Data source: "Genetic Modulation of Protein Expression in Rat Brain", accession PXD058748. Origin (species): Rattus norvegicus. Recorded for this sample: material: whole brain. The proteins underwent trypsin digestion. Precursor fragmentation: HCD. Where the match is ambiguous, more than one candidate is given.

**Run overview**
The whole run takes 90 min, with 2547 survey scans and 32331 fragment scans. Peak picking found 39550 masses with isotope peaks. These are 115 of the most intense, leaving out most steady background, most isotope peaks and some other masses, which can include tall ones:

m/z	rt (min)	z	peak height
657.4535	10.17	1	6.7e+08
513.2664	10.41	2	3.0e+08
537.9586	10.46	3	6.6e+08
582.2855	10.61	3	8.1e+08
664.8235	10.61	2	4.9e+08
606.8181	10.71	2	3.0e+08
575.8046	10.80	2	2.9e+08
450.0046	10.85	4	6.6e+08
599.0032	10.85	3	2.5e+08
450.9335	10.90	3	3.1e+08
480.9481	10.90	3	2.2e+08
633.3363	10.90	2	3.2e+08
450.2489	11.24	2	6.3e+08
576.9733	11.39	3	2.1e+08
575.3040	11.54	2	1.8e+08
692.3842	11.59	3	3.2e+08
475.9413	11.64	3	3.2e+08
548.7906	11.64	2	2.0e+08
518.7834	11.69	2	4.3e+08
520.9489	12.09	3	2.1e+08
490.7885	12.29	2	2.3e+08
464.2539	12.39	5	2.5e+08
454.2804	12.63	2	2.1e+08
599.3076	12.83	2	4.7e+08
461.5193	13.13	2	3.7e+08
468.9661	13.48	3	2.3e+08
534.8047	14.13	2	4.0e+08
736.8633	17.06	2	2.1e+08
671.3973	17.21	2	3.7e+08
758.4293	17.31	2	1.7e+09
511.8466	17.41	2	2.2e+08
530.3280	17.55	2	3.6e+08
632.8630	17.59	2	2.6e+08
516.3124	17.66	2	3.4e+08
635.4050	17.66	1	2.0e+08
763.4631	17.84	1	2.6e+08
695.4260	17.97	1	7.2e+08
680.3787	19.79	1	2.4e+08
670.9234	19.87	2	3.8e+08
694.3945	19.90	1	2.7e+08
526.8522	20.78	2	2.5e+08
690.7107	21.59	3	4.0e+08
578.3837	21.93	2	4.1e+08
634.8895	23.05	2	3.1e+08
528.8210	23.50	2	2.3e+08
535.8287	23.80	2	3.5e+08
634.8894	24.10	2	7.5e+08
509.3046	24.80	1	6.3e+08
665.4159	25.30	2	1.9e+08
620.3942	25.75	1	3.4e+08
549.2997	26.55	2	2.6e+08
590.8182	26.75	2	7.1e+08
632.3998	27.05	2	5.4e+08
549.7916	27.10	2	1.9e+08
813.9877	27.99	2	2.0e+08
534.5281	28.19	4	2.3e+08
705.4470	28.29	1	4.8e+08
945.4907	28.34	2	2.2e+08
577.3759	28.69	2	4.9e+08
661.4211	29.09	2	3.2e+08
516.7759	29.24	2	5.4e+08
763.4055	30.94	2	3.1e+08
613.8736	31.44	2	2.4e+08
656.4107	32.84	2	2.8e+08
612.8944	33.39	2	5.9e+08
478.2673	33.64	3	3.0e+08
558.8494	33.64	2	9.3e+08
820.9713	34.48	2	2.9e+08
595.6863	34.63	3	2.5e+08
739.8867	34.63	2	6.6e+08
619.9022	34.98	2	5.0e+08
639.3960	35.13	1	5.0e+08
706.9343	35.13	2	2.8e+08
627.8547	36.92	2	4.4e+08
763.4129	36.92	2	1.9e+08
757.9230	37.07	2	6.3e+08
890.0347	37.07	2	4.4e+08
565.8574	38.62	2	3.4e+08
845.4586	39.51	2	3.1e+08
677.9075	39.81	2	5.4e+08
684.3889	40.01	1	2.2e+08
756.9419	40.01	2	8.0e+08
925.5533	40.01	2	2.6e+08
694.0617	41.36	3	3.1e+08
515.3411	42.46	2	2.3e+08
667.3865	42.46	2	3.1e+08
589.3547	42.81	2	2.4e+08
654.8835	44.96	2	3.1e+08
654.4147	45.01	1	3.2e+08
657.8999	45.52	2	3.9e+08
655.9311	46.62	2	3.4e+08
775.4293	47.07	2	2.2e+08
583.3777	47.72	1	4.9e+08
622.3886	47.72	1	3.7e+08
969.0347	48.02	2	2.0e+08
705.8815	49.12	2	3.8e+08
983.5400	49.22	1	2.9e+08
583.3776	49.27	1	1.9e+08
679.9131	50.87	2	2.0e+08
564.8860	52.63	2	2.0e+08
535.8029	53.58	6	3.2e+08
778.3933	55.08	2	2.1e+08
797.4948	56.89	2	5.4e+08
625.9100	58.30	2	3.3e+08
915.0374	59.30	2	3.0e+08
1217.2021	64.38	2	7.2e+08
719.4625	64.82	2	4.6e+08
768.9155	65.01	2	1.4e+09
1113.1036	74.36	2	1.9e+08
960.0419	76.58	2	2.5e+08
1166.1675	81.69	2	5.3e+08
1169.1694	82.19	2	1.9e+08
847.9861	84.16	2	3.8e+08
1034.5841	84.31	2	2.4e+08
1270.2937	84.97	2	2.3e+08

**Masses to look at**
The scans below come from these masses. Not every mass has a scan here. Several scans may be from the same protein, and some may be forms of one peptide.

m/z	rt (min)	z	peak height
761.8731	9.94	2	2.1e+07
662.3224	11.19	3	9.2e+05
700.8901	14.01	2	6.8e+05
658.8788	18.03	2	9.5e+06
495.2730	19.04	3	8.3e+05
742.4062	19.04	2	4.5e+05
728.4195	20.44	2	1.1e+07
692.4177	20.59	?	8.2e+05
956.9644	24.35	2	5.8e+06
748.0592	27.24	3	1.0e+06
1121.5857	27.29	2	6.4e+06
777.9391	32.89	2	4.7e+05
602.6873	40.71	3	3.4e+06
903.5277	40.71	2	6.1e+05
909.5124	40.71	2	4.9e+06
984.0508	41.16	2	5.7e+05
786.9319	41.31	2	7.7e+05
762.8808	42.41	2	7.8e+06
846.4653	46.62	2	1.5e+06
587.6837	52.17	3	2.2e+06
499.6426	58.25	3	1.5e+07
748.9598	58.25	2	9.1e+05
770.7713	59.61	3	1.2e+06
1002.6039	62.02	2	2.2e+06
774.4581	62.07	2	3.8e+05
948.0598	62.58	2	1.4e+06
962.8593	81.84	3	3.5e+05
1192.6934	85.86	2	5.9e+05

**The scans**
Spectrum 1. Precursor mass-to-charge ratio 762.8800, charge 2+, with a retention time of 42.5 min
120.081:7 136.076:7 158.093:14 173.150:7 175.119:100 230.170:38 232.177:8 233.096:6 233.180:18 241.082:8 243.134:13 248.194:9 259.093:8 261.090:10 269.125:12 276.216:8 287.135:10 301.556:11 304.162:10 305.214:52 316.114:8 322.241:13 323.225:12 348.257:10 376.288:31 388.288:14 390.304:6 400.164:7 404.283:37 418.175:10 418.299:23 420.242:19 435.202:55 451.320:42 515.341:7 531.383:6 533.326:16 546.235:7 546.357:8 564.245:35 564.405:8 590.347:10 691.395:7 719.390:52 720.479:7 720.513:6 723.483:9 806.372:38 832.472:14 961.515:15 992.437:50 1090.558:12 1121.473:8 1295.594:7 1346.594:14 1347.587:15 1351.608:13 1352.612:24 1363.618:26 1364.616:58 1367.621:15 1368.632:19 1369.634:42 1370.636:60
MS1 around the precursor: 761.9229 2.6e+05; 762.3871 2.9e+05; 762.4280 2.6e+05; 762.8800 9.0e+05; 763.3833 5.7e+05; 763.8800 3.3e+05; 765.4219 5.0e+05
ID: (tmtpro)-VEGELEEMER - almost certain
From: Myosin-10 (Myh10, Q9JLT0)
Labelled peaks: y1 at 175.119; y2 at 304.162; y3 at 435.202; y4 at 564.245; y6 at 806.372; y8 at 992.437; y9 at 1121.473; b1 at 404.283; b2 at 533.326; b3 at 590.347; b4 at 719.390; b5 at 832.472; b6 at 961.515; b7 at 1090.558; y1-NH3 at 158.093; y2-NH3 at 287.135; y3-NH3 at 418.175; y4-H2O at 546.235; a1 at 376.288; a4 at 691.395; EM-CO internal at 233.096; EE-H2O internal at 241.082; EL internal at 243.134; EE internal at 259.093; EM internal at 261.090; EGE internal at 316.114; intact tag at 305.214

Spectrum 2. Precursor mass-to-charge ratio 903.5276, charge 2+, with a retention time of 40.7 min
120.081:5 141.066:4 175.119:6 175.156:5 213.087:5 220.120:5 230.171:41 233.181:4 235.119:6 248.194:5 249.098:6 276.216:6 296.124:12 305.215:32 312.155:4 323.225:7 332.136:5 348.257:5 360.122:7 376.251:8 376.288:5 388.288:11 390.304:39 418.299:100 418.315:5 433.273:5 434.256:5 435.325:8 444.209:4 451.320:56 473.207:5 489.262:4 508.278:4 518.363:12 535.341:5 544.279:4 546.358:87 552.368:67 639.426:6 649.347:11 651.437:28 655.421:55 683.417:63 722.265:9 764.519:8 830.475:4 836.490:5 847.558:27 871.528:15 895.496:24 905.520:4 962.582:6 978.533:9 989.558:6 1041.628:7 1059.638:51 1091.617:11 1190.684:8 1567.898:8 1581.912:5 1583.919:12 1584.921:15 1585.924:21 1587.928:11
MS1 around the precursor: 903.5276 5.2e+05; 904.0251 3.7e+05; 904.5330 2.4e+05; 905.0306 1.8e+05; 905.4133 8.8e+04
ID: (tmtpro)-LQHPDM(ox)LVTK(tmtpro) - almost certain
From: Isoform L of Band 4.1-like protein 1 (Epb41l1, Q9WTP0-2) (or a close relative)
Labelled peaks: y1 at 451.320; y2 at 552.368; y3 at 651.437; y4 at 764.519; b1 at 418.299; b2 at 546.358; b3 at 683.417; b5 at 895.496; y2-NH3 at 535.341; y5-CH4SO at 847.558; y6-CH4SO at 962.582; y7-CH4SO at 1059.638; b6-CH4SO at 978.533; b7-CH4SO at 1091.617; b8-CH4SO at 1190.684; a1 at 390.304; a2 at 518.363; a3 at 655.421; prec-CH4SO++ at 871.528; PD internal at 213.087; HP internal at 235.119; PDM(ox) internal at 360.122; PDM(ox)L internal at 473.207; intact tag at 305.215

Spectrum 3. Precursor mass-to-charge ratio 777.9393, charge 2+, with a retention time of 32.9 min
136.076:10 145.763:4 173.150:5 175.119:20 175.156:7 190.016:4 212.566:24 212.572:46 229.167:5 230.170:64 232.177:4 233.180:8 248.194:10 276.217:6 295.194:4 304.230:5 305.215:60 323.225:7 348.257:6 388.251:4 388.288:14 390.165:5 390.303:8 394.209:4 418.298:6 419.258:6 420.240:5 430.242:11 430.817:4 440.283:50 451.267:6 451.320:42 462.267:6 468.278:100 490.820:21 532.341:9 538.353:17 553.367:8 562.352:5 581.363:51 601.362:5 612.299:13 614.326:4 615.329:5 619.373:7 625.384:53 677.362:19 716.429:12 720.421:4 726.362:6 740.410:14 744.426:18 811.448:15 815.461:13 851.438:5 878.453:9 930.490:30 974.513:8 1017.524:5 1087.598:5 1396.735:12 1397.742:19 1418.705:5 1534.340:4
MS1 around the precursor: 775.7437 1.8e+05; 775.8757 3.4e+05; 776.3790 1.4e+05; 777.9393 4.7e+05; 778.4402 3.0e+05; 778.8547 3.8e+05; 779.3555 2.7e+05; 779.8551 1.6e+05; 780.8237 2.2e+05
ID: (tmtpro)-YLYADSSK(tmtpro) - almost certain
From: EH domain binding protein 1 (Ehbp1, F1LVX2)
Labelled peaks: y1 at 451.320; y2 at 538.353; y3 at 625.384; y4 at 740.410; y5 at 811.448; y6 at 974.513; y7 at 1087.598; b1 at 468.278; b2 at 581.363; b3 at 744.426; b4 at 815.461; b5 at 930.490; b6 at 1017.524; a1 at 440.283; a2 at 553.367; a3 at 716.429; Imm-Y at 136.076; intact tag at 305.215

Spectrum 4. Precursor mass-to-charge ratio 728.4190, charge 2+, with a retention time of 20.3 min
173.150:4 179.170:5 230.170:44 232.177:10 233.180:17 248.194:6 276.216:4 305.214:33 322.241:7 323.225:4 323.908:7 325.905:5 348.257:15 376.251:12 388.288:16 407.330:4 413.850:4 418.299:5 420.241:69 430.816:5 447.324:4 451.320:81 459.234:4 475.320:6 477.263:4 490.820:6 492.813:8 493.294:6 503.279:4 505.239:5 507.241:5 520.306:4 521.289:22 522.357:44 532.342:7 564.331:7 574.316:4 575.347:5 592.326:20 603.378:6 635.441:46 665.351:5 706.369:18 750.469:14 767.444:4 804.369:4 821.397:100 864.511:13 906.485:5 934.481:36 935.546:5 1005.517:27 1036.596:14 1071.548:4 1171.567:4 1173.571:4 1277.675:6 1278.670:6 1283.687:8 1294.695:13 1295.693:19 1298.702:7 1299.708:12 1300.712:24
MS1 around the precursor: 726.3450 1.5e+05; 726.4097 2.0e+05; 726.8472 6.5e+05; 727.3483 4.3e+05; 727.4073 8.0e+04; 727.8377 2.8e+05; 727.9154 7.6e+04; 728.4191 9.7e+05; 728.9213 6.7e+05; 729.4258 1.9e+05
ID: (tmtpro)-DTANDLAK(tmtpro) - almost certain
From: Potassium channel tetramerization domain containing 16 (Kctd16, A0ABK0M5I7)
Labelled peaks: y1 at 451.320; y2 at 522.357; y3 at 635.441; y4 at 750.469; y5 at 864.511; y6 at 935.546; y7 at 1036.596; b1 at 420.241; b2 at 521.289; b3 at 592.326; b4 at 706.369; b5 at 821.397; b6 at 934.481; b7 at 1005.517; b2-H2O at 503.279; b3-H2O at 574.316; b5-NH3 at 804.369; a2 at 493.294; a3 at 564.331; a6 at 906.485; intact tag at 305.214

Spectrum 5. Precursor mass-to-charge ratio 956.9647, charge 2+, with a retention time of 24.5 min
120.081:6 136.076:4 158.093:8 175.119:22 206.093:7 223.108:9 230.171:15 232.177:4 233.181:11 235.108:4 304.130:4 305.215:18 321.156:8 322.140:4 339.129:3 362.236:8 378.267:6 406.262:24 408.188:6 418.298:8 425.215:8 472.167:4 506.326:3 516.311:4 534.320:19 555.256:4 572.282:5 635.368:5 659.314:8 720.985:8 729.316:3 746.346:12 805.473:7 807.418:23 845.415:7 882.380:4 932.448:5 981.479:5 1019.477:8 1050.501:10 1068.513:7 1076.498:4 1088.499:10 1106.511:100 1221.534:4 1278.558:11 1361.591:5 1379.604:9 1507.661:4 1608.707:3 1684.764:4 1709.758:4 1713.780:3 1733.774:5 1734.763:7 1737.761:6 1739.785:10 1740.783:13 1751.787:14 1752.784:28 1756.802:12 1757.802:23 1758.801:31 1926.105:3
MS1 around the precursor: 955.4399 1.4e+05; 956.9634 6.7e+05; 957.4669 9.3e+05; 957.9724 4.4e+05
ID: (tmtpro)-TQTGDSSSVSSFSYR - almost certain
From: GRIP1-associated protein 1 (Gripap1, Q9JHZ4)
Labelled peaks: y1 at 175.119; y3 at 425.215; y4 at 572.282; y5 at 659.314; y6 at 746.346; y7 at 845.415; y8 at 932.448; y9 at 1019.477; y10 at 1106.511; y11 at 1221.534; y12 at 1278.558; y13 at 1379.604; y14 at 1507.661; b1 at 406.262; b2 at 534.320; b3 at 635.368; b5 at 807.418; b7 at 981.479; b8 at 1068.513; y1-NH3 at 158.093; y2-NH3 at 321.156; y3-NH3 at 408.188; y4-NH3 at 555.256; y6-NH3 at 729.316; y10-H2O at 1088.499; y13-H2O at 1361.591; b2-H2O at 516.311; b8-H2O at 1050.501; a1 at 378.267; a2 at 506.326; SF internal at 235.108; SSF-H2O internal at 304.130; SSF internal at 322.140; Imm-F at 120.081; Imm-Y at 136.076; intact tag at 305.215

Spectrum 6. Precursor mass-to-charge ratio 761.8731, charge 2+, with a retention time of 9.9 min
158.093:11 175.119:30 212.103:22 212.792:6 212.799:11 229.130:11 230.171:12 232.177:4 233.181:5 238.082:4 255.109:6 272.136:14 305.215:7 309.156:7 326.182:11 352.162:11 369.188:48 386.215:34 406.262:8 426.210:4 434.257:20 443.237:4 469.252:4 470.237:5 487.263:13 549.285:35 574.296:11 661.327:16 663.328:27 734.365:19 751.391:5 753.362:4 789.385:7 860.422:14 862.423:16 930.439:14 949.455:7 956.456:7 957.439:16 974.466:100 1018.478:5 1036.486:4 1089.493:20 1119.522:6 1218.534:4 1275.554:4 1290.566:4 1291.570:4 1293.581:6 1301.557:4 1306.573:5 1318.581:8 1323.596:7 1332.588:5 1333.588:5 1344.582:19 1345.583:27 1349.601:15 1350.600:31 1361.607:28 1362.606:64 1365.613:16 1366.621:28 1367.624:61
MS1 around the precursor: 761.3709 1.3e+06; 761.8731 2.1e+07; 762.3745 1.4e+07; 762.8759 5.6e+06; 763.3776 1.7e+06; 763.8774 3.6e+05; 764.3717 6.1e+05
ID: (tmtpro)-EDNAQSSTPNR - almost certain
From: Calmodulin-regulated spectrin-associated protein 2 (Camsap2, D4AEC2)
Labelled peaks: y1 at 175.119; y3 at 386.215; y4 at 487.263; y5 at 574.296; y6 at 661.327; y7 at 789.385; y8 at 860.422; y9 at 974.466; y10 at 1089.493; b1 at 434.257; b2 at 549.285; b3 at 663.328; b4 at 734.365; b5 at 862.423; b6 at 949.455; b7 at 1036.486; y1-NH3 at 158.093; y2-NH3 at 272.136; y3-NH3 at 369.188; y4-H2O at 469.252; y4-NH3 at 470.237; y9-H2O at 956.456; y9-NH3 at 957.439; b7-H2O at 1018.478; b8-H2O at 1119.522; a1 at 406.262; prec-NH3++ at 753.362; PN internal at 212.103; intact tag at 305.215

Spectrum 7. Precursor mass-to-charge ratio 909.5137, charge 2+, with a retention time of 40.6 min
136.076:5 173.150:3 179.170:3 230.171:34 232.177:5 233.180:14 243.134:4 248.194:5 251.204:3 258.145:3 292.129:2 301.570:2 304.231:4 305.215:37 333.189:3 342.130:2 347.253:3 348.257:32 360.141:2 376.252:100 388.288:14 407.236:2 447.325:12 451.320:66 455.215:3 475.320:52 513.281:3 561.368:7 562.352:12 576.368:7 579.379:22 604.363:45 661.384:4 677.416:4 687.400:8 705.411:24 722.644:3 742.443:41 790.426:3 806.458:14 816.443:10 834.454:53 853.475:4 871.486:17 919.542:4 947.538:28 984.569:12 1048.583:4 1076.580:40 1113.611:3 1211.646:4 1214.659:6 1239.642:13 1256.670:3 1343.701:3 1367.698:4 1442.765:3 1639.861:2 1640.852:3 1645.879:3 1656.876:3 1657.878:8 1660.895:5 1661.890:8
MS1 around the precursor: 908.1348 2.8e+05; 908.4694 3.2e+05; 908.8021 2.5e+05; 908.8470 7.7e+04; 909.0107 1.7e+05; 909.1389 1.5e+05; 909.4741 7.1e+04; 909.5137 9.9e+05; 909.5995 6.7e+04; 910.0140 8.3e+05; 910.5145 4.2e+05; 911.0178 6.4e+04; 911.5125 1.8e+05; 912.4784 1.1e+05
ID: (tmtpro)-AVETELEYQK(tmtpro) - almost certain
From: Disheveled-associated activator of morphogenesis 1 (Daam1, A0A8I6GM04)
Labelled peaks: y1 at 451.320; y2 at 579.379; y3 at 742.443; y4 at 871.486; y5 at 984.569; y6 at 1113.611; y7 at 1214.659; y8 at 1343.701; y9 at 1442.765; b1 at 376.252; b2 at 475.320; b3 at 604.363; b4 at 705.411; b5 at 834.454; b6 at 947.538; b7 at 1076.580; b8 at 1239.642; b9 at 1367.698; y2-H2O at 561.368; y2-NH3 at 562.352; y4-H2O at 853.475; b4-H2O at 687.400; b5-H2O at 816.443; a1 at 348.257; a2 at 447.325; a3 at 576.368; a4 at 677.416; a5 at 806.458; a6 at 919.542; a7 at 1048.583; a8 at 1211.646; EL internal at 243.134; YQ internal at 292.129; ETE-H2O internal at 342.130; ETE internal at 360.141; Imm-Y at 136.076; intact tag at 305.215

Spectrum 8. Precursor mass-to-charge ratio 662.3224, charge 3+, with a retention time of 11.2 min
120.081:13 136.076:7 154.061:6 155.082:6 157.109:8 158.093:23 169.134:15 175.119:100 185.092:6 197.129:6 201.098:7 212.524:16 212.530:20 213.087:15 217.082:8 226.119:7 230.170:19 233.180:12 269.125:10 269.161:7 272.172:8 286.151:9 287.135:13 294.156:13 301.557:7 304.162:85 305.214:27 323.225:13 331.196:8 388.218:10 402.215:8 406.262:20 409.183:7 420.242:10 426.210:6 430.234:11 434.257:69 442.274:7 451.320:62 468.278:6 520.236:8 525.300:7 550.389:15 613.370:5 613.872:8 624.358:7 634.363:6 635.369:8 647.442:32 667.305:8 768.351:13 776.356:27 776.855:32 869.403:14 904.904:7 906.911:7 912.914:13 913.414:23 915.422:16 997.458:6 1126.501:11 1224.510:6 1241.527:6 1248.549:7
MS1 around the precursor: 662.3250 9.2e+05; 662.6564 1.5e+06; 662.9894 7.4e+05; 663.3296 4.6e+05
ID: (tmtpro)-EPGRDEQTTFSEER - almost certain
From: Coiled-coil domain-containing protein 141 (Ccdc141, D3ZEY0)
Labelled peaks: y1 at 175.119; y2 at 304.162; y4 at 520.236; y5 at 667.305; y6 at 768.351; y7 at 869.403; y8 at 997.458; y9 at 1126.501; y10 at 1241.527; y13++ at 776.356; b1 at 434.257; b5++ at 430.234; y1-H2O at 157.109; y1-NH3 at 158.093; y2-H2O at 286.151; y2-NH3 at 287.135; y10-NH3 at 1224.510; a1 at 406.262; PG internal at 155.082; SE internal at 217.082; PGRD internal at 426.210; Imm-F at 120.081; intact tag at 305.214; y13++ isotope at 776.855

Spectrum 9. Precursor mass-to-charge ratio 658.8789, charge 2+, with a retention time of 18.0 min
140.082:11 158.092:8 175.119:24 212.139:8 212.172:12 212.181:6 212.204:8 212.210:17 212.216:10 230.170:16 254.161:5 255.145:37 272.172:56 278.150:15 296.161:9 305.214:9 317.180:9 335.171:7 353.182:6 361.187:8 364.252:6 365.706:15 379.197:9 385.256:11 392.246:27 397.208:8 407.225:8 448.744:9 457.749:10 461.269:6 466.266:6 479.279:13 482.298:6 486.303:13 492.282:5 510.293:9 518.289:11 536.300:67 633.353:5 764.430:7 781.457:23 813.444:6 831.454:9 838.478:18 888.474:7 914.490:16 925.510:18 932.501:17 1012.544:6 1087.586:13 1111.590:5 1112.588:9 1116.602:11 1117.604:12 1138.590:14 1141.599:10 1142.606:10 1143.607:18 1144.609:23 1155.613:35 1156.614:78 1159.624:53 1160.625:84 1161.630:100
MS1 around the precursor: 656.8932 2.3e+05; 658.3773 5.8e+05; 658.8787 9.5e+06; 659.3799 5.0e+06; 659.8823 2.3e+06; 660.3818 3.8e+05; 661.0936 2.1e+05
ID: (tmtpro)-SSGPPTTIPR - almost certain
From: 2-oxoglutarate dehydrogenase-like, mitochondrial (Ogdhl, D3ZQD3)
Labelled peaks: y1 at 175.119; y2 at 272.172; y3 at 385.256; y4 at 486.303; y7 at 781.457; y8 at 838.478; y9 at 925.510; b1 at 392.246; b2 at 479.279; b3 at 536.300; b4 at 633.353; b6 at 831.454; b7 at 932.501; y1-NH3 at 158.092; y2-H2O at 254.161; y2-NH3 at 255.145; y7-NH3 at 764.430; b2-H2O at 461.269; b3-H2O at 518.289; b6-H2O at 813.444; b7-H2O at 914.490; a1 at 364.252; PPT-H2O internal at 278.150; PPT internal at 296.161; GPPT internal at 353.182; PPTT internal at 397.208; PPTTI internal at 510.293; intact tag at 305.214

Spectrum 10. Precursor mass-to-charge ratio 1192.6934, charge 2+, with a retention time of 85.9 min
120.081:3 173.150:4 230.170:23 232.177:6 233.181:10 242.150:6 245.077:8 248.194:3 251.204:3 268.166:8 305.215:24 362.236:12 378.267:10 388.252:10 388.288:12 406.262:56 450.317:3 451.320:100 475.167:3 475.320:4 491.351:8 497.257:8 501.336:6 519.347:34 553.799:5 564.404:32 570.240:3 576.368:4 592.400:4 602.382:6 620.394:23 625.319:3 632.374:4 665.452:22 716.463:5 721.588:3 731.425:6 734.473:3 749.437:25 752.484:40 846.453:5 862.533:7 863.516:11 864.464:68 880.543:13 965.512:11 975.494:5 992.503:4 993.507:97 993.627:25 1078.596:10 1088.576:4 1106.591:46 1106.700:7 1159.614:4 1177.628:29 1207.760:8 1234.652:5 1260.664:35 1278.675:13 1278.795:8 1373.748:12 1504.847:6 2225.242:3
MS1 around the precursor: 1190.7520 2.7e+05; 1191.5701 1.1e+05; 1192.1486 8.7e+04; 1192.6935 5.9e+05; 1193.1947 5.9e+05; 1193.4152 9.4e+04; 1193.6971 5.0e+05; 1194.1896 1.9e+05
ID: (tmtpro)-TLTEDEIATILQSTLK(tmtpro) - almost certain
From: non-specific serine/threonine protein kinase (Stk4, A0A8I5Y708)
Labelled peaks: y1 at 451.320; y2 at 564.404; y3 at 665.452; y4 at 752.484; y5 at 880.543; y6 at 993.627; y8 at 1207.760; y9 at 1278.795; b1 at 406.262; b2 at 519.347; b3 at 620.394; b4 at 749.437; b5 at 864.464; b6 at 993.507; b7 at 1106.591; b8 at 1177.628; b9 at 1278.675; b11 at 1504.847; y4-H2O at 734.473; y5-H2O at 862.533; y5-NH3 at 863.516; b2-H2O at 501.336; b3-H2O at 602.382; b4-H2O at 731.425; b5-H2O at 846.453; b6-H2O at 975.494; b7-H2O at 1088.576; b8-H2O at 1159.614; b9-H2O at 1260.664; b10-H2O at 1373.748; a1 at 378.267; a2 at 491.351; a3 at 592.400; a6 at 965.512; a7 at 1078.596; LQ internal at 242.150; ED internal at 245.077; TEDE internal at 475.167; intact tag at 305.215

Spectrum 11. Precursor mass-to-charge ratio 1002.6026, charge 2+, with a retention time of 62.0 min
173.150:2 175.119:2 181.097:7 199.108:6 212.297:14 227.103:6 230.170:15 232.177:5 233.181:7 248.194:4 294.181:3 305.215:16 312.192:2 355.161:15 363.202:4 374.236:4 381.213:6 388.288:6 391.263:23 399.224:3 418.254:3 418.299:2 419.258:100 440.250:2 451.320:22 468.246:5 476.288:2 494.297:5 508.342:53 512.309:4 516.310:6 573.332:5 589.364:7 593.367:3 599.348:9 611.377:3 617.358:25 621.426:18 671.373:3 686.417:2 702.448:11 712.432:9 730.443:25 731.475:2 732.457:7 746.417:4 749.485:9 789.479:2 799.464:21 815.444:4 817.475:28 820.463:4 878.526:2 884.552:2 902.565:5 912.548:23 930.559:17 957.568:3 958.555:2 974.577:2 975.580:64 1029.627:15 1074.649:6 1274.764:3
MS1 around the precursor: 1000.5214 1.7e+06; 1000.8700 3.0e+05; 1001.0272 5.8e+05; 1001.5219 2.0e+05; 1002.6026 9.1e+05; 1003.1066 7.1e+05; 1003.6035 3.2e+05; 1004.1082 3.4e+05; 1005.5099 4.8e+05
ID: (tmtpro)-NPTISLVPEQIGK(tmtpro) - almost certain
From: TOM1-like protein 1 (Tom1l1, F1LM81)
Labelled peaks: y1 at 451.320; y2 at 508.342; y3 at 621.426; y4 at 749.485; y5 at 878.526; y6 at 975.580; y7 at 1074.649; y9 at 1274.764; b1 at 419.258; b2 at 516.310; b3 at 617.358; b4 at 730.443; b5 at 817.475; b6 at 930.559; b7 at 1029.627; y4-H2O at 731.475; y4-NH3 at 732.457; y6-H2O at 957.568; y6-NH3 at 958.555; b3-H2O at 599.348; b4-H2O at 712.432; b5-H2O at 799.464; b6-H2O at 912.548; a1 at 391.263; a3 at 589.364; a4 at 702.448; a5 at 789.479; a6 at 902.565; PT-H2O internal at 181.097; PT internal at 199.108; PE internal at 227.103; PTI-H2O internal at 294.181; PTI internal at 312.192; PEQ internal at 355.161; PTIS internal at 399.224; PEQI internal at 468.246; PTISL internal at 512.309; PTISLV internal at 611.377; intact tag at 305.215

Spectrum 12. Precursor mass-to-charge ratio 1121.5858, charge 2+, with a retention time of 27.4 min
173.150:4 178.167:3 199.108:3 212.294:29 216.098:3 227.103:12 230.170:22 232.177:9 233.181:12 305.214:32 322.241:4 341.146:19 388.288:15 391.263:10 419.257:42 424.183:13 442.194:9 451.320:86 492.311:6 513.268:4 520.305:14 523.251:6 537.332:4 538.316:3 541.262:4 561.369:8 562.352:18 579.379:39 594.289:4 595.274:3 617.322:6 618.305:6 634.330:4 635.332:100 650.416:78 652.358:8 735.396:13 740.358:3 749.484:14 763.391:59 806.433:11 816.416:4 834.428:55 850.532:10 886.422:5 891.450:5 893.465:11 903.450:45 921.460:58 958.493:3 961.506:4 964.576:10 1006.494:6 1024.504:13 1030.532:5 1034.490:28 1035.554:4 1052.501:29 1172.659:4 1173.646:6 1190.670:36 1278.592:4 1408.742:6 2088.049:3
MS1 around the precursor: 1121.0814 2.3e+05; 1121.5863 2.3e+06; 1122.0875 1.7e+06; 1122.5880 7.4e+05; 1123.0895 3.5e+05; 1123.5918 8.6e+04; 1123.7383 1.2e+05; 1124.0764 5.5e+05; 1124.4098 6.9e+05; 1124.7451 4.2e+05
ID: (tmtpro)-NTDQASMPENTVAQK(tmtpro) - almost certain
From: Myosin-10 (Myh10, Q9JLT0)
Labelled peaks: y1 at 451.320; y2 at 579.379; y3 at 650.416; y4 at 749.484; y5 at 850.532; y6 at 964.576; y8 at 1190.670; y10 at 1408.742; b1 at 419.257; b2 at 520.305; b3 at 635.332; b4 at 763.391; b5 at 834.428; b6 at 921.460; b7 at 1052.501; b9 at 1278.592; y2-H2O at 561.369; y2-NH3 at 562.352; y8-H2O at 1172.659; y8-NH3 at 1173.646; y9-H2O++ at 652.358; b3-H2O at 617.322; b3-NH3 at 618.305; b5-H2O at 816.416; b6-H2O at 903.450; b7-H2O at 1034.490; a1 at 391.263; a2 at 492.311; a4 at 735.396; a5 at 806.433; a6 at 893.465; a7 at 1024.504; PE-CO internal at 199.108; NT internal at 216.098; PE internal at 227.103; PEN internal at 341.146; PENT internal at 442.194; PENTV internal at 541.262; intact tag at 305.214

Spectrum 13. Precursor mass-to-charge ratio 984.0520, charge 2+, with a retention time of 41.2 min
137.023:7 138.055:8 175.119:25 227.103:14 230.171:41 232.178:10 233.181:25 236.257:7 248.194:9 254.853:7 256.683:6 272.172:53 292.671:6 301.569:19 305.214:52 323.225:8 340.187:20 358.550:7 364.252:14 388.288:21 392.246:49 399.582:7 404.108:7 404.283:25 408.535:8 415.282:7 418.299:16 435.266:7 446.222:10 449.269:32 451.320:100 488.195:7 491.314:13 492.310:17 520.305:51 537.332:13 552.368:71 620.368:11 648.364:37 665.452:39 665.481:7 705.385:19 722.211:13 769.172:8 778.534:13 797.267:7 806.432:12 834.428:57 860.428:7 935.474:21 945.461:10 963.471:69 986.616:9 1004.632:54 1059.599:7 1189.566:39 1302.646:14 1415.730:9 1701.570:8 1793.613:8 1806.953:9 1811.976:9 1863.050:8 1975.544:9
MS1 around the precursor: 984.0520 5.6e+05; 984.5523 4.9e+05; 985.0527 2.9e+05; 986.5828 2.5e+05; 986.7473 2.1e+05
ID: (tmtpro)-SGAQGEEPELLTK(tmtpro) - almost certain
From: G protein-coupled receptor 68 (Gpr68, D3ZSW1)
Labelled peaks: y1 at 451.320; y2 at 552.368; y3 at 665.452; y4 at 778.534; y6 at 1004.632; b1 at 392.246; b2 at 449.269; b3 at 520.305; b4 at 648.364; b5 at 705.385; b6 at 834.428; b7 at 963.471; b9 at 1189.566; b10 at 1302.646; b11 at 1415.730; y6-H2O at 986.616; b7-H2O at 945.461; a1 at 364.252; a3 at 492.310; a4 at 620.368; a6 at 806.432; a7 at 935.474; EP internal at 227.103; PEL internal at 340.187; intact tag at 305.214

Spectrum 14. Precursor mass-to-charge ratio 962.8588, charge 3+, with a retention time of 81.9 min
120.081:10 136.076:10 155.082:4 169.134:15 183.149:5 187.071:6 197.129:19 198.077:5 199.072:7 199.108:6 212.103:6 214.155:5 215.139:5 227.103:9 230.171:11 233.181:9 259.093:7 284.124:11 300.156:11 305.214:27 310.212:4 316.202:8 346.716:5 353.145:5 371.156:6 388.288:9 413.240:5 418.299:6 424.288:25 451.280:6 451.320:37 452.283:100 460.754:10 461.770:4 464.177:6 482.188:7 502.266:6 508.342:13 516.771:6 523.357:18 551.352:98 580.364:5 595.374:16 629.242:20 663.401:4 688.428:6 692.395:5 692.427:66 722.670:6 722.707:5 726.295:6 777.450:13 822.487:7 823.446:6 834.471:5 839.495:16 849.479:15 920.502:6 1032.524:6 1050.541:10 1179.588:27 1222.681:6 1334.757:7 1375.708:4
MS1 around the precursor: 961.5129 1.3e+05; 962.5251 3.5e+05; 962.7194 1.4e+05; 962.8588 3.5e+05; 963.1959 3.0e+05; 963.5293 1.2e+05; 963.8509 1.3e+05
ID: (tmtpro)-FVPEGSEEPVLLGELM(ox)FPSGK(tmtpro) - almost certain
From: Isoform L of Band 4.1-like protein 1 (Epb41l1, Q9WTP0-2) (or a close relative)
Labelled peaks: y1 at 451.320; y2 at 508.342; y3 at 595.374; y4 at 692.427; y4++ at 346.716; y5 at 839.495; b1 at 452.283; b2 at 551.352; b4 at 777.450; b5 at 834.471; b7 at 1050.541; b8 at 1179.588; b10 at 1375.708; y10-CH4SO at 1334.757; b7-H2O at 1032.524; a1 at 424.288; a2 at 523.357; VP-CO internal at 169.134; EG internal at 187.071; VP internal at 197.129; PE-CO internal at 199.108; PE internal at 227.103; EE internal at 259.093; PEG internal at 284.124; LGE internal at 300.156; PVL internal at 310.212; PEGS internal at 371.156; LLGE internal at 413.240; PEGSEE internal at 629.242; Imm-F at 120.081; intact tag at 305.214

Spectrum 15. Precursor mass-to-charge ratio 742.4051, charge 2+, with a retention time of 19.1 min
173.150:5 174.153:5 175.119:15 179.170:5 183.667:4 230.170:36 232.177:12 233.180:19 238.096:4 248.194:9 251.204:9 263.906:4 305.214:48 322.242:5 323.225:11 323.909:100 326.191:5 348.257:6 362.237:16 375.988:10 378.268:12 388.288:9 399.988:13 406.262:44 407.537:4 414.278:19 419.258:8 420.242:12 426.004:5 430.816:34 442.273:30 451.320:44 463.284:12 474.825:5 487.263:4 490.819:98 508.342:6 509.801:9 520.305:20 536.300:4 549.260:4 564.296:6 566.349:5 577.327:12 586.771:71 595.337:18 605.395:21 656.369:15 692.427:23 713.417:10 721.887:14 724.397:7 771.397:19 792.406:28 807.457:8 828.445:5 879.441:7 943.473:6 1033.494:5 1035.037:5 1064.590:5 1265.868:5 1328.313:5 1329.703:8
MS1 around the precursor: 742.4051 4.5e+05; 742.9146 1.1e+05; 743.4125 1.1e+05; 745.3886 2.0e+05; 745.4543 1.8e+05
ID: (tmtpro)-HVDDFDK(tmtpro) - almost certain
From: Coiled-coil domain-containing protein 141 (Ccdc141, D3ZEY0)
Labelled peaks: y1 at 451.320; y2 at 566.349; y3 at 713.417; y4 at 828.445; y5 at 943.473; b1 at 442.273; b3 at 656.369; b4 at 771.397; b6 at 1033.494; a1 at 414.278; intact tag at 305.214

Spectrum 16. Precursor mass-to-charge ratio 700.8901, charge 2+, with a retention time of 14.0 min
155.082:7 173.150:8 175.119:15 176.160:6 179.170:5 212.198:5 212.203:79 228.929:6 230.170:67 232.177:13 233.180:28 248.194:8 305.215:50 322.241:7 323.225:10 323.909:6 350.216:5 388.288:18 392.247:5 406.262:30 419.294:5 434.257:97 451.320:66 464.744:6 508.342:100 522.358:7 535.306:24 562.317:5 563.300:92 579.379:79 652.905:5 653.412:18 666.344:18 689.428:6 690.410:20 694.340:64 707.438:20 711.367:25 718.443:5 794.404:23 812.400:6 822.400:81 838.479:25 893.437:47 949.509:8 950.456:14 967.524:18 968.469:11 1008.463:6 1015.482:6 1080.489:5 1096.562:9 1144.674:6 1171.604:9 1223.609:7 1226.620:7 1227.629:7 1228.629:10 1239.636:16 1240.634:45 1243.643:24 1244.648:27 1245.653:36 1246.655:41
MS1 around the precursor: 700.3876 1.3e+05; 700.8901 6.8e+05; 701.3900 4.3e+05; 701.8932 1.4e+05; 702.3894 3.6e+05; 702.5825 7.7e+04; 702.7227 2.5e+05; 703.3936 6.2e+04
ID: (tmtpro)-EEMQAGK(tmtpro) - almost certain
From: CCR4-NOT transcription complex, subunit 4 (Cnot4, A0ABZ3NNF0)
Labelled peaks: y1 at 451.320; y2 at 508.342; y3 at 579.379; y4 at 707.438; y5 at 838.479; y6 at 967.524; b1 at 434.257; b2 at 563.300; b3 at 694.340; b4 at 822.400; b5 at 893.437; b6 at 950.456; y4-H2O at 689.428; y4-NH3 at 690.410; y6-H2O at 949.509; a1 at 406.262; a2 at 535.306; a3 at 666.344; a4 at 794.404; intact tag at 305.215

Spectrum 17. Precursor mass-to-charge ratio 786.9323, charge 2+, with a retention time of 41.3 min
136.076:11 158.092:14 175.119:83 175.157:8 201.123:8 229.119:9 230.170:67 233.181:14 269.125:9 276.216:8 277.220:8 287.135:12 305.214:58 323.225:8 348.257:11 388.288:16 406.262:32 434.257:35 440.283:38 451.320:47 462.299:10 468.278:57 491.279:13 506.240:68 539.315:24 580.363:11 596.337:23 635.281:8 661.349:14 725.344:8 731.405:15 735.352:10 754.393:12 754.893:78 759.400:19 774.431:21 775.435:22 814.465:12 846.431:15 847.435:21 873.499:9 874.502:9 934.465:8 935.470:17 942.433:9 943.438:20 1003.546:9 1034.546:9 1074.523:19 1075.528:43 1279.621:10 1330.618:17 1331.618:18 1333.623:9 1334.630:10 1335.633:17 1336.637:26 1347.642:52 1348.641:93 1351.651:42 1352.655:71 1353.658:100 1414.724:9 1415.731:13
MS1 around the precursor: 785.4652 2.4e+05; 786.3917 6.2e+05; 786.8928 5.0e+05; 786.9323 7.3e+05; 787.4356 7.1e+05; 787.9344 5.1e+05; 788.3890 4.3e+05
ID: (tmtpro)-YAGYSFEK(tmtpro) - almost certain
From: Mitogen-activated protein kinase 8 (Mapk8, P49185)
Labelled peaks: y1 at 451.320; y2 at 580.363; y4 at 814.465; y6 at 1034.546; b1 at 468.278; b2 at 539.315; b3 at 596.337; b4 at 759.400; b5 at 846.431; a1 at 440.283; a4 at 731.405; Imm-Y at 136.076; intact tag at 305.214
Probable co-eluting peptide: (tmtpro)-EGM(ox)SIVEAMER/2 at m/z 786.39, with y1 at 175.119; b2 at 491.279; y4 at 506.240; y5 at 635.281; b4 at 725.344; y7 at 847.435; y8 at 934.465

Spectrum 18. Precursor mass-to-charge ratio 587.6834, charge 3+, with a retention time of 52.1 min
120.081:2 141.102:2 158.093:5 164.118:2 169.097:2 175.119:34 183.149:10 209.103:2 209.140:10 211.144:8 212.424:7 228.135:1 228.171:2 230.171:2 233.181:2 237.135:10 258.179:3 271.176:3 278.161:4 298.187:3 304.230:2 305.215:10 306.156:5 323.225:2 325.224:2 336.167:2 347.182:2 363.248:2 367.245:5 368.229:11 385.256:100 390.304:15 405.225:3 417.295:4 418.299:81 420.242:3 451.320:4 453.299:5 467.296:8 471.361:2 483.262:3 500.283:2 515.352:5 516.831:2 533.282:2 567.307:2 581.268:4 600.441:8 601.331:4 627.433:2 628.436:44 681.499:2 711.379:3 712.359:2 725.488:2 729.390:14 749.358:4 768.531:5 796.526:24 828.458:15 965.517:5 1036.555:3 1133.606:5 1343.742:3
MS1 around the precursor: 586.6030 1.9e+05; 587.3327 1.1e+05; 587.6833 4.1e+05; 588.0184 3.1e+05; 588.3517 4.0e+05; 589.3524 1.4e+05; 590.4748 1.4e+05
ID: (tmtpro)-LPLPAHVQTDPLR - almost certain
From: TLC domain-containing protein 1 (Tlcd1, Q5U2T1)
Labelled peaks: y1 at 175.119; y3 at 385.256; y4 at 500.283; y5 at 601.331; y6 at 729.390; y7 at 828.458; y8 at 965.517; y8++ at 483.262; y9 at 1036.555; y10 at 1133.606; y10++ at 567.307; y12 at 1343.742; b1 at 418.299; b2 at 515.352; b3 at 628.436; b4 at 725.488; b5 at 796.526; b6++ at 467.296; b7++ at 516.831; y1-NH3 at 158.093; y2-NH3 at 271.176; y3-H2O at 367.245; y3-NH3 at 368.229; y6-H2O at 711.379; y6-NH3 at 712.359; a1 at 390.304; a3 at 600.441; a5 at 768.531; PA-CO internal at 141.102; PA internal at 169.097; PL-CO internal at 183.149; AH internal at 209.103; HV-CO internal at 209.140; PL internal at 211.144; VQ internal at 228.135; HV internal at 237.135; PAH internal at 306.156; PAHV internal at 405.225; PAHVQ internal at 533.282; intact tag at 305.215

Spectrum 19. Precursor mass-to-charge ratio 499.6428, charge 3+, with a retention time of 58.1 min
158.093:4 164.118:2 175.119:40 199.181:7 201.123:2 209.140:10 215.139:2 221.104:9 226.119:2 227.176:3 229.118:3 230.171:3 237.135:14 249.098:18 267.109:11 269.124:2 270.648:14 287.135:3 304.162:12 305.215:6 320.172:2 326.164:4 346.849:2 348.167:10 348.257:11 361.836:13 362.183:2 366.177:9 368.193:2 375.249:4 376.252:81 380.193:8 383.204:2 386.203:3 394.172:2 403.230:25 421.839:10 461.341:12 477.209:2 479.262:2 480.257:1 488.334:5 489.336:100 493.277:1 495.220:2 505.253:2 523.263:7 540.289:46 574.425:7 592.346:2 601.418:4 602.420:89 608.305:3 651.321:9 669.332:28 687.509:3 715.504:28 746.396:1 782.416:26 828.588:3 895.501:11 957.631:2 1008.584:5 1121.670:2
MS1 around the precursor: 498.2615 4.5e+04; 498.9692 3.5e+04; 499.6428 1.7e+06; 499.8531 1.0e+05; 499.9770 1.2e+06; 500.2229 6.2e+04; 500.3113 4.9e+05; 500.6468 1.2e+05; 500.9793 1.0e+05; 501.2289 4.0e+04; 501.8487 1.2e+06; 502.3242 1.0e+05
ID: (tmtpro)-AILLLEHVER - almost certain
From: Long-chain-fatty-acid--CoA ligase 6 (Acsl6, P33124)
Labelled peaks: y1 at 175.119; y2 at 304.162; y3 at 403.230; y4 at 540.289; y4++ at 270.648; y5 at 669.332; y6 at 782.416; y7 at 895.501; y8 at 1008.584; y9 at 1121.670; b1 at 376.252; b2 at 489.336; b3 at 602.420; b4 at 715.504; b5 at 828.588; b6 at 957.631; y1-NH3 at 158.093; y2-NH3 at 287.135; y3-NH3 at 386.203; y4-NH3 at 523.263; y5-H2O at 651.321; y5-H2O++ at 326.164; a1 at 348.257; a2 at 461.341; a3 at 574.425; a4 at 687.509; IL-CO internal at 199.181; VE-CO internal at 201.123; HV-CO internal at 209.140; IL internal at 227.176; VE internal at 229.118; HV internal at 237.135; EH-H2O internal at 249.098; EH internal at 267.109; EHV-H2O internal at 348.167; LEH-H2O internal at 362.183; EHV internal at 366.177; LEH internal at 380.193; LEHV internal at 479.262; LLEH internal at 493.277; EHVE internal at 495.220; intact tag at 305.215

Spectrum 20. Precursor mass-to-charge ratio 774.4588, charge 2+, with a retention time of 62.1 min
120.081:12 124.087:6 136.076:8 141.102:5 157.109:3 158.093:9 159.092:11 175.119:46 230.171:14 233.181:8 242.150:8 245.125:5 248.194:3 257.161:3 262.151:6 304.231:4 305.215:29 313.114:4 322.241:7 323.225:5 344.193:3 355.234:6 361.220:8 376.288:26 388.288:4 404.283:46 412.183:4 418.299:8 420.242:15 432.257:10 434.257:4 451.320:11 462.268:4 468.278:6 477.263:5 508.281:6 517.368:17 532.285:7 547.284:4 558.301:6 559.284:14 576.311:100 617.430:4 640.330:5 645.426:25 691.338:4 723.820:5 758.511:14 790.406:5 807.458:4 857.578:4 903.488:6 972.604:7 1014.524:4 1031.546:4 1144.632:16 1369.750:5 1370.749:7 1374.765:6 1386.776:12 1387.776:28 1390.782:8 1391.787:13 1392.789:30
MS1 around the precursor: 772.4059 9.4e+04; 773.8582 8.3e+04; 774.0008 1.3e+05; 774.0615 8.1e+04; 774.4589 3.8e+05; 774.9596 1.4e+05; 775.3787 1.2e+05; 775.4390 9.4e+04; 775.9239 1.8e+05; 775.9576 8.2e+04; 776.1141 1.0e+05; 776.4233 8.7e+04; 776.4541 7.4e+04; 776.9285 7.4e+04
ID: (tmtpro)-VLQIVDNTVSR - almost certain
From: Zinc finger E-box binding homeobox 2 (Zeb2, A0A8I6GES1)
Labelled peaks: y1 at 175.119; y2 at 262.151; y3 at 361.220; y4 at 462.268; y5 at 576.311; y6 at 691.338; y7 at 790.406; y8 at 903.488; y9 at 1031.546; y10 at 1144.632; b1 at 404.283; b2 at 517.368; b3 at 645.426; b4 at 758.511; b5 at 857.578; b6 at 972.604; y1-H2O at 157.109; y1-NH3 at 158.093; y2-NH3 at 245.125; y3-NH3 at 344.193; y5-H2O at 558.301; y5-NH3 at 559.284; y9-NH3 at 1014.524; a1 at 376.288; a3 at 617.430; LQ internal at 242.150; LQI internal at 355.234; intact tag at 305.215

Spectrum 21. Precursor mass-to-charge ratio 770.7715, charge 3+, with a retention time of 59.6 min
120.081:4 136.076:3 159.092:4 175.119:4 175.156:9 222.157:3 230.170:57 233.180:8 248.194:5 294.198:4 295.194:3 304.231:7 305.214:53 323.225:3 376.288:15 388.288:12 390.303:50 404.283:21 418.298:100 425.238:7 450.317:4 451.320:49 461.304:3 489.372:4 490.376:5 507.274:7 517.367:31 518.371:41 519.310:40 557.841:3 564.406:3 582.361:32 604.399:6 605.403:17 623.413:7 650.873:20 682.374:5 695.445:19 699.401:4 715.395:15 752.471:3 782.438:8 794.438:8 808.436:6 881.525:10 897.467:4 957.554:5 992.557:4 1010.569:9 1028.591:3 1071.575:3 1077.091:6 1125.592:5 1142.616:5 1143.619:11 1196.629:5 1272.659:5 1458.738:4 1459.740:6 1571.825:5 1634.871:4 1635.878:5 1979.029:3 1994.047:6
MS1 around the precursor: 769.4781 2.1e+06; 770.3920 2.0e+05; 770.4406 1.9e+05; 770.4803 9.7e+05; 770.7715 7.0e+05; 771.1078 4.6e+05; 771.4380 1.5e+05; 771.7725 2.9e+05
ID: (tmtpro)-VDYK(tmtpro)ADEWLMK(tmtpro) - almost certain
From: Myosin-10 (Myh10, Q9JLT0) (or a close relative)
Labelled peaks: y1 at 451.320; y2 at 582.361; y3 at 695.445; y4 at 881.525; y5 at 1010.569; y6 at 1125.592; y7 at 1196.629; b1 at 404.283; b2 at 519.310; b3 at 682.374; b4++ at 557.841; b6++ at 650.873; b7++ at 715.395; b8++ at 808.436; y5-H2O at 992.557; a1 at 376.288; DYK(tmtpro)A internal at 782.438; Imm-Y at 136.076; Imm-W at 159.092; intact tag at 305.214

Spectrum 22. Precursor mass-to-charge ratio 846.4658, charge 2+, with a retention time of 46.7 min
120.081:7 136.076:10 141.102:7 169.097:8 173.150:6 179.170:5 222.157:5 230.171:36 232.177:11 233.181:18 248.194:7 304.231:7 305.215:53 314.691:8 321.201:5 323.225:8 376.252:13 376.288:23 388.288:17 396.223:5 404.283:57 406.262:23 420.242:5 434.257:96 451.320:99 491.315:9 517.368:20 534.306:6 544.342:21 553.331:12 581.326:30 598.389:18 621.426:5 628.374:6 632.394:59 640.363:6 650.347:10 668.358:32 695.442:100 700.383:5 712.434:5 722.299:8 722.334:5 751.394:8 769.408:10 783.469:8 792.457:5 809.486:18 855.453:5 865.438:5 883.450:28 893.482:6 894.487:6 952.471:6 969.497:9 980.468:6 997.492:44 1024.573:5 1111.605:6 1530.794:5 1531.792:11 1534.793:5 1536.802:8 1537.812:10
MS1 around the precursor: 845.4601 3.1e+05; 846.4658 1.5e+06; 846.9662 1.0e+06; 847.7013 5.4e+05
ID: (tmtpro)-EFSTNNPFK(tmtpro) - almost certain
From: Chromodomain-helicase-DNA-binding protein 4 (Chd4, E9PU01)
Labelled peaks: y1 at 451.320; y2 at 598.389; y3 at 695.442; y4 at 809.486; y6 at 1024.573; y7 at 1111.605; b1 at 434.257; b2 at 581.326; b3 at 668.358; b4 at 769.408; b5 at 883.450; b6 at 997.492; y4-NH3 at 792.457; b3-H2O at 650.347; b4-H2O at 751.394; b5-H2O at 865.438; b6-NH3 at 980.468; a1 at 406.262; a2 at 553.331; a3 at 640.363; a5 at 855.453; a6 at 969.497; Imm-F at 120.081; intact tag at 305.215

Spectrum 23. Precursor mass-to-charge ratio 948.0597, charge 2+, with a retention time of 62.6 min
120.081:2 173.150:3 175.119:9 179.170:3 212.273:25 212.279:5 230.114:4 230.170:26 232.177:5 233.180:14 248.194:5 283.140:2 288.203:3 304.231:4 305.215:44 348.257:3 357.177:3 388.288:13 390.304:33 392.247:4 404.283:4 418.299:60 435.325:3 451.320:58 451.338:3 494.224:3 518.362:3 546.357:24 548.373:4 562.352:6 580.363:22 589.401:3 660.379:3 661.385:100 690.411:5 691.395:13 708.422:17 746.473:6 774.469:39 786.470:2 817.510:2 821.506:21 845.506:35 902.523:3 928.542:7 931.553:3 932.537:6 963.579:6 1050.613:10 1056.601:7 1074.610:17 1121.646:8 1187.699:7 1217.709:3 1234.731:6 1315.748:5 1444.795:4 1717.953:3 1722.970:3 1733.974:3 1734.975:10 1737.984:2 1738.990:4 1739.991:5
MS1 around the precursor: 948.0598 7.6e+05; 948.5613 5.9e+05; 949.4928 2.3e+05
ID: (tmtpro)-LQDLATQLQEK(tmtpro) - almost certain
From: E3 ubiquitin-protein ligase BRE1B (Rnf40, Q8CJB9)
Labelled peaks: y1 at 451.320; y2 at 580.363; y3 at 708.422; y4 at 821.506; y6 at 1050.613; y7 at 1121.646; y8 at 1234.731; b1 at 418.299; b2 at 546.357; b3 at 661.385; b4 at 774.469; b5 at 845.506; b7 at 1074.610; b8 at 1187.699; b9 at 1315.748; b10 at 1444.795; y2-H2O at 562.352; y3-H2O at 690.411; y3-NH3 at 691.395; y5-H2O at 931.553; y5-NH3 at 932.537; y8-NH3 at 1217.709; b6-H2O at 928.542; b7-H2O at 1056.601; a1 at 390.304; a2 at 518.362; a4 at 746.473; a5 at 817.510; TQ internal at 230.114; QDL internal at 357.177; intact tag at 305.215

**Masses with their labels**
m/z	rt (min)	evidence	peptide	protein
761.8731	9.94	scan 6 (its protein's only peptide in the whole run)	(tmtpro)-EDNAQSSTPNR	Camsap2 (rests on one peptide)
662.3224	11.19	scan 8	(tmtpro)-EPGRDEQTTFSEER	Ccdc141
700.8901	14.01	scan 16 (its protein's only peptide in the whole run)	(tmtpro)-EEMQAGK(tmtpro)	Cnot4 (rests on one peptide)
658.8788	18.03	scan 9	(tmtpro)-SSGPPTTIPR	Ogdhl
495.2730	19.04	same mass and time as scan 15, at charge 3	(tmtpro)-HVDDFDK(tmtpro)	Ccdc141
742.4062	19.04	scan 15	(tmtpro)-HVDDFDK(tmtpro)	Ccdc141
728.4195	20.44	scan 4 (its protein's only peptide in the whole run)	(tmtpro)-DTANDLAK(tmtpro)	Kctd16 (rests on one peptide)
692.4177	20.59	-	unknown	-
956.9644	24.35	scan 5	(tmtpro)-TQTGDSSSVSSFSYR	Gripap1
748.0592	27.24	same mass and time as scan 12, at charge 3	(tmtpro)-NTDQASMPENTVAQK(tmtpro)	Myh10
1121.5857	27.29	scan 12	(tmtpro)-NTDQASMPENTVAQK(tmtpro)	Myh10
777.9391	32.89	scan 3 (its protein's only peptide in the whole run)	(tmtpro)-YLYADSSK(tmtpro)	Ehbp1 (rests on one peptide)
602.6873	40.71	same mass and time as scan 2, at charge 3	(tmtpro)-LQHPDM(ox)LVTK(tmtpro)	Epb41l1 (or a close relative)
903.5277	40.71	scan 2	(tmtpro)-LQHPDM(ox)LVTK(tmtpro)	Epb41l1 (or a close relative)
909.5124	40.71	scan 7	(tmtpro)-AVETELEYQK(tmtpro)	Daam1
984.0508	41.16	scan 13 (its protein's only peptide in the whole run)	(tmtpro)-SGAQGEEPELLTK(tmtpro)	Gpr68 (rests on one peptide)
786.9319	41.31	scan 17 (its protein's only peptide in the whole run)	(tmtpro)-YAGYSFEK(tmtpro)	Mapk8 (rests on one peptide)
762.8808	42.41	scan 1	(tmtpro)-VEGELEEMER	Myh10
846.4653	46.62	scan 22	(tmtpro)-EFSTNNPFK(tmtpro)	Chd4
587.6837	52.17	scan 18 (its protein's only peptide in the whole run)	(tmtpro)-LPLPAHVQTDPLR	Tlcd1 (rests on one peptide)
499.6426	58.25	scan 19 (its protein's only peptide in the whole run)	(tmtpro)-AILLLEHVER	Acsl6 (rests on one peptide)
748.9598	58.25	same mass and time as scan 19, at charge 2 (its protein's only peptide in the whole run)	(tmtpro)-AILLLEHVER	Acsl6 (rests on one peptide)
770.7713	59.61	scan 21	(tmtpro)-VDYK(tmtpro)ADEWLMK(tmtpro)	Myh10 (or a close relative)
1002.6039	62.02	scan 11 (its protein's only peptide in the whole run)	(tmtpro)-NPTISLVPEQIGK(tmtpro)	Tom1l1 (rests on one peptide)
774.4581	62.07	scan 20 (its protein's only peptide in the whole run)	(tmtpro)-VLQIVDNTVSR	Zeb2 (rests on one peptide)
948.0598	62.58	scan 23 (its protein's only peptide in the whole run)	(tmtpro)-LQDLATQLQEK(tmtpro)	Rnf40 (rests on one peptide)
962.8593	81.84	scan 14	(tmtpro)-FVPEGSEEPVLLGELM(ox)FPSGK(tmtpro)	Epb41l1 (or a close relative)
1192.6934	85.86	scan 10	(tmtpro)-TLTEDEIATILQSTLK(tmtpro)	Stk4

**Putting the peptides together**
- Scans 1, 12 and 21: 3 peptides of Myosin-10 (Myh10, Q9JLT0). These scans cover residues 366-380, 584-594 and 871-880 of its 1976 residues. 1 of the peptides could also come from a close relative.
- Scans 2 and 14: 2 peptides of Isoform L of Band 4.1-like protein 1 (Epb41l1, Q9WTP0-2). These scans cover residues 1059-1079 and 1521-1530 of its 1551 residues. Each could also come from a close relative.
- Scans 8 and 15: 2 peptides of Coiled-coil domain-containing protein 141 (Ccdc141, D3ZEY0). These scans cover residues 993-999 and 1143-1156 of its 1530 residues.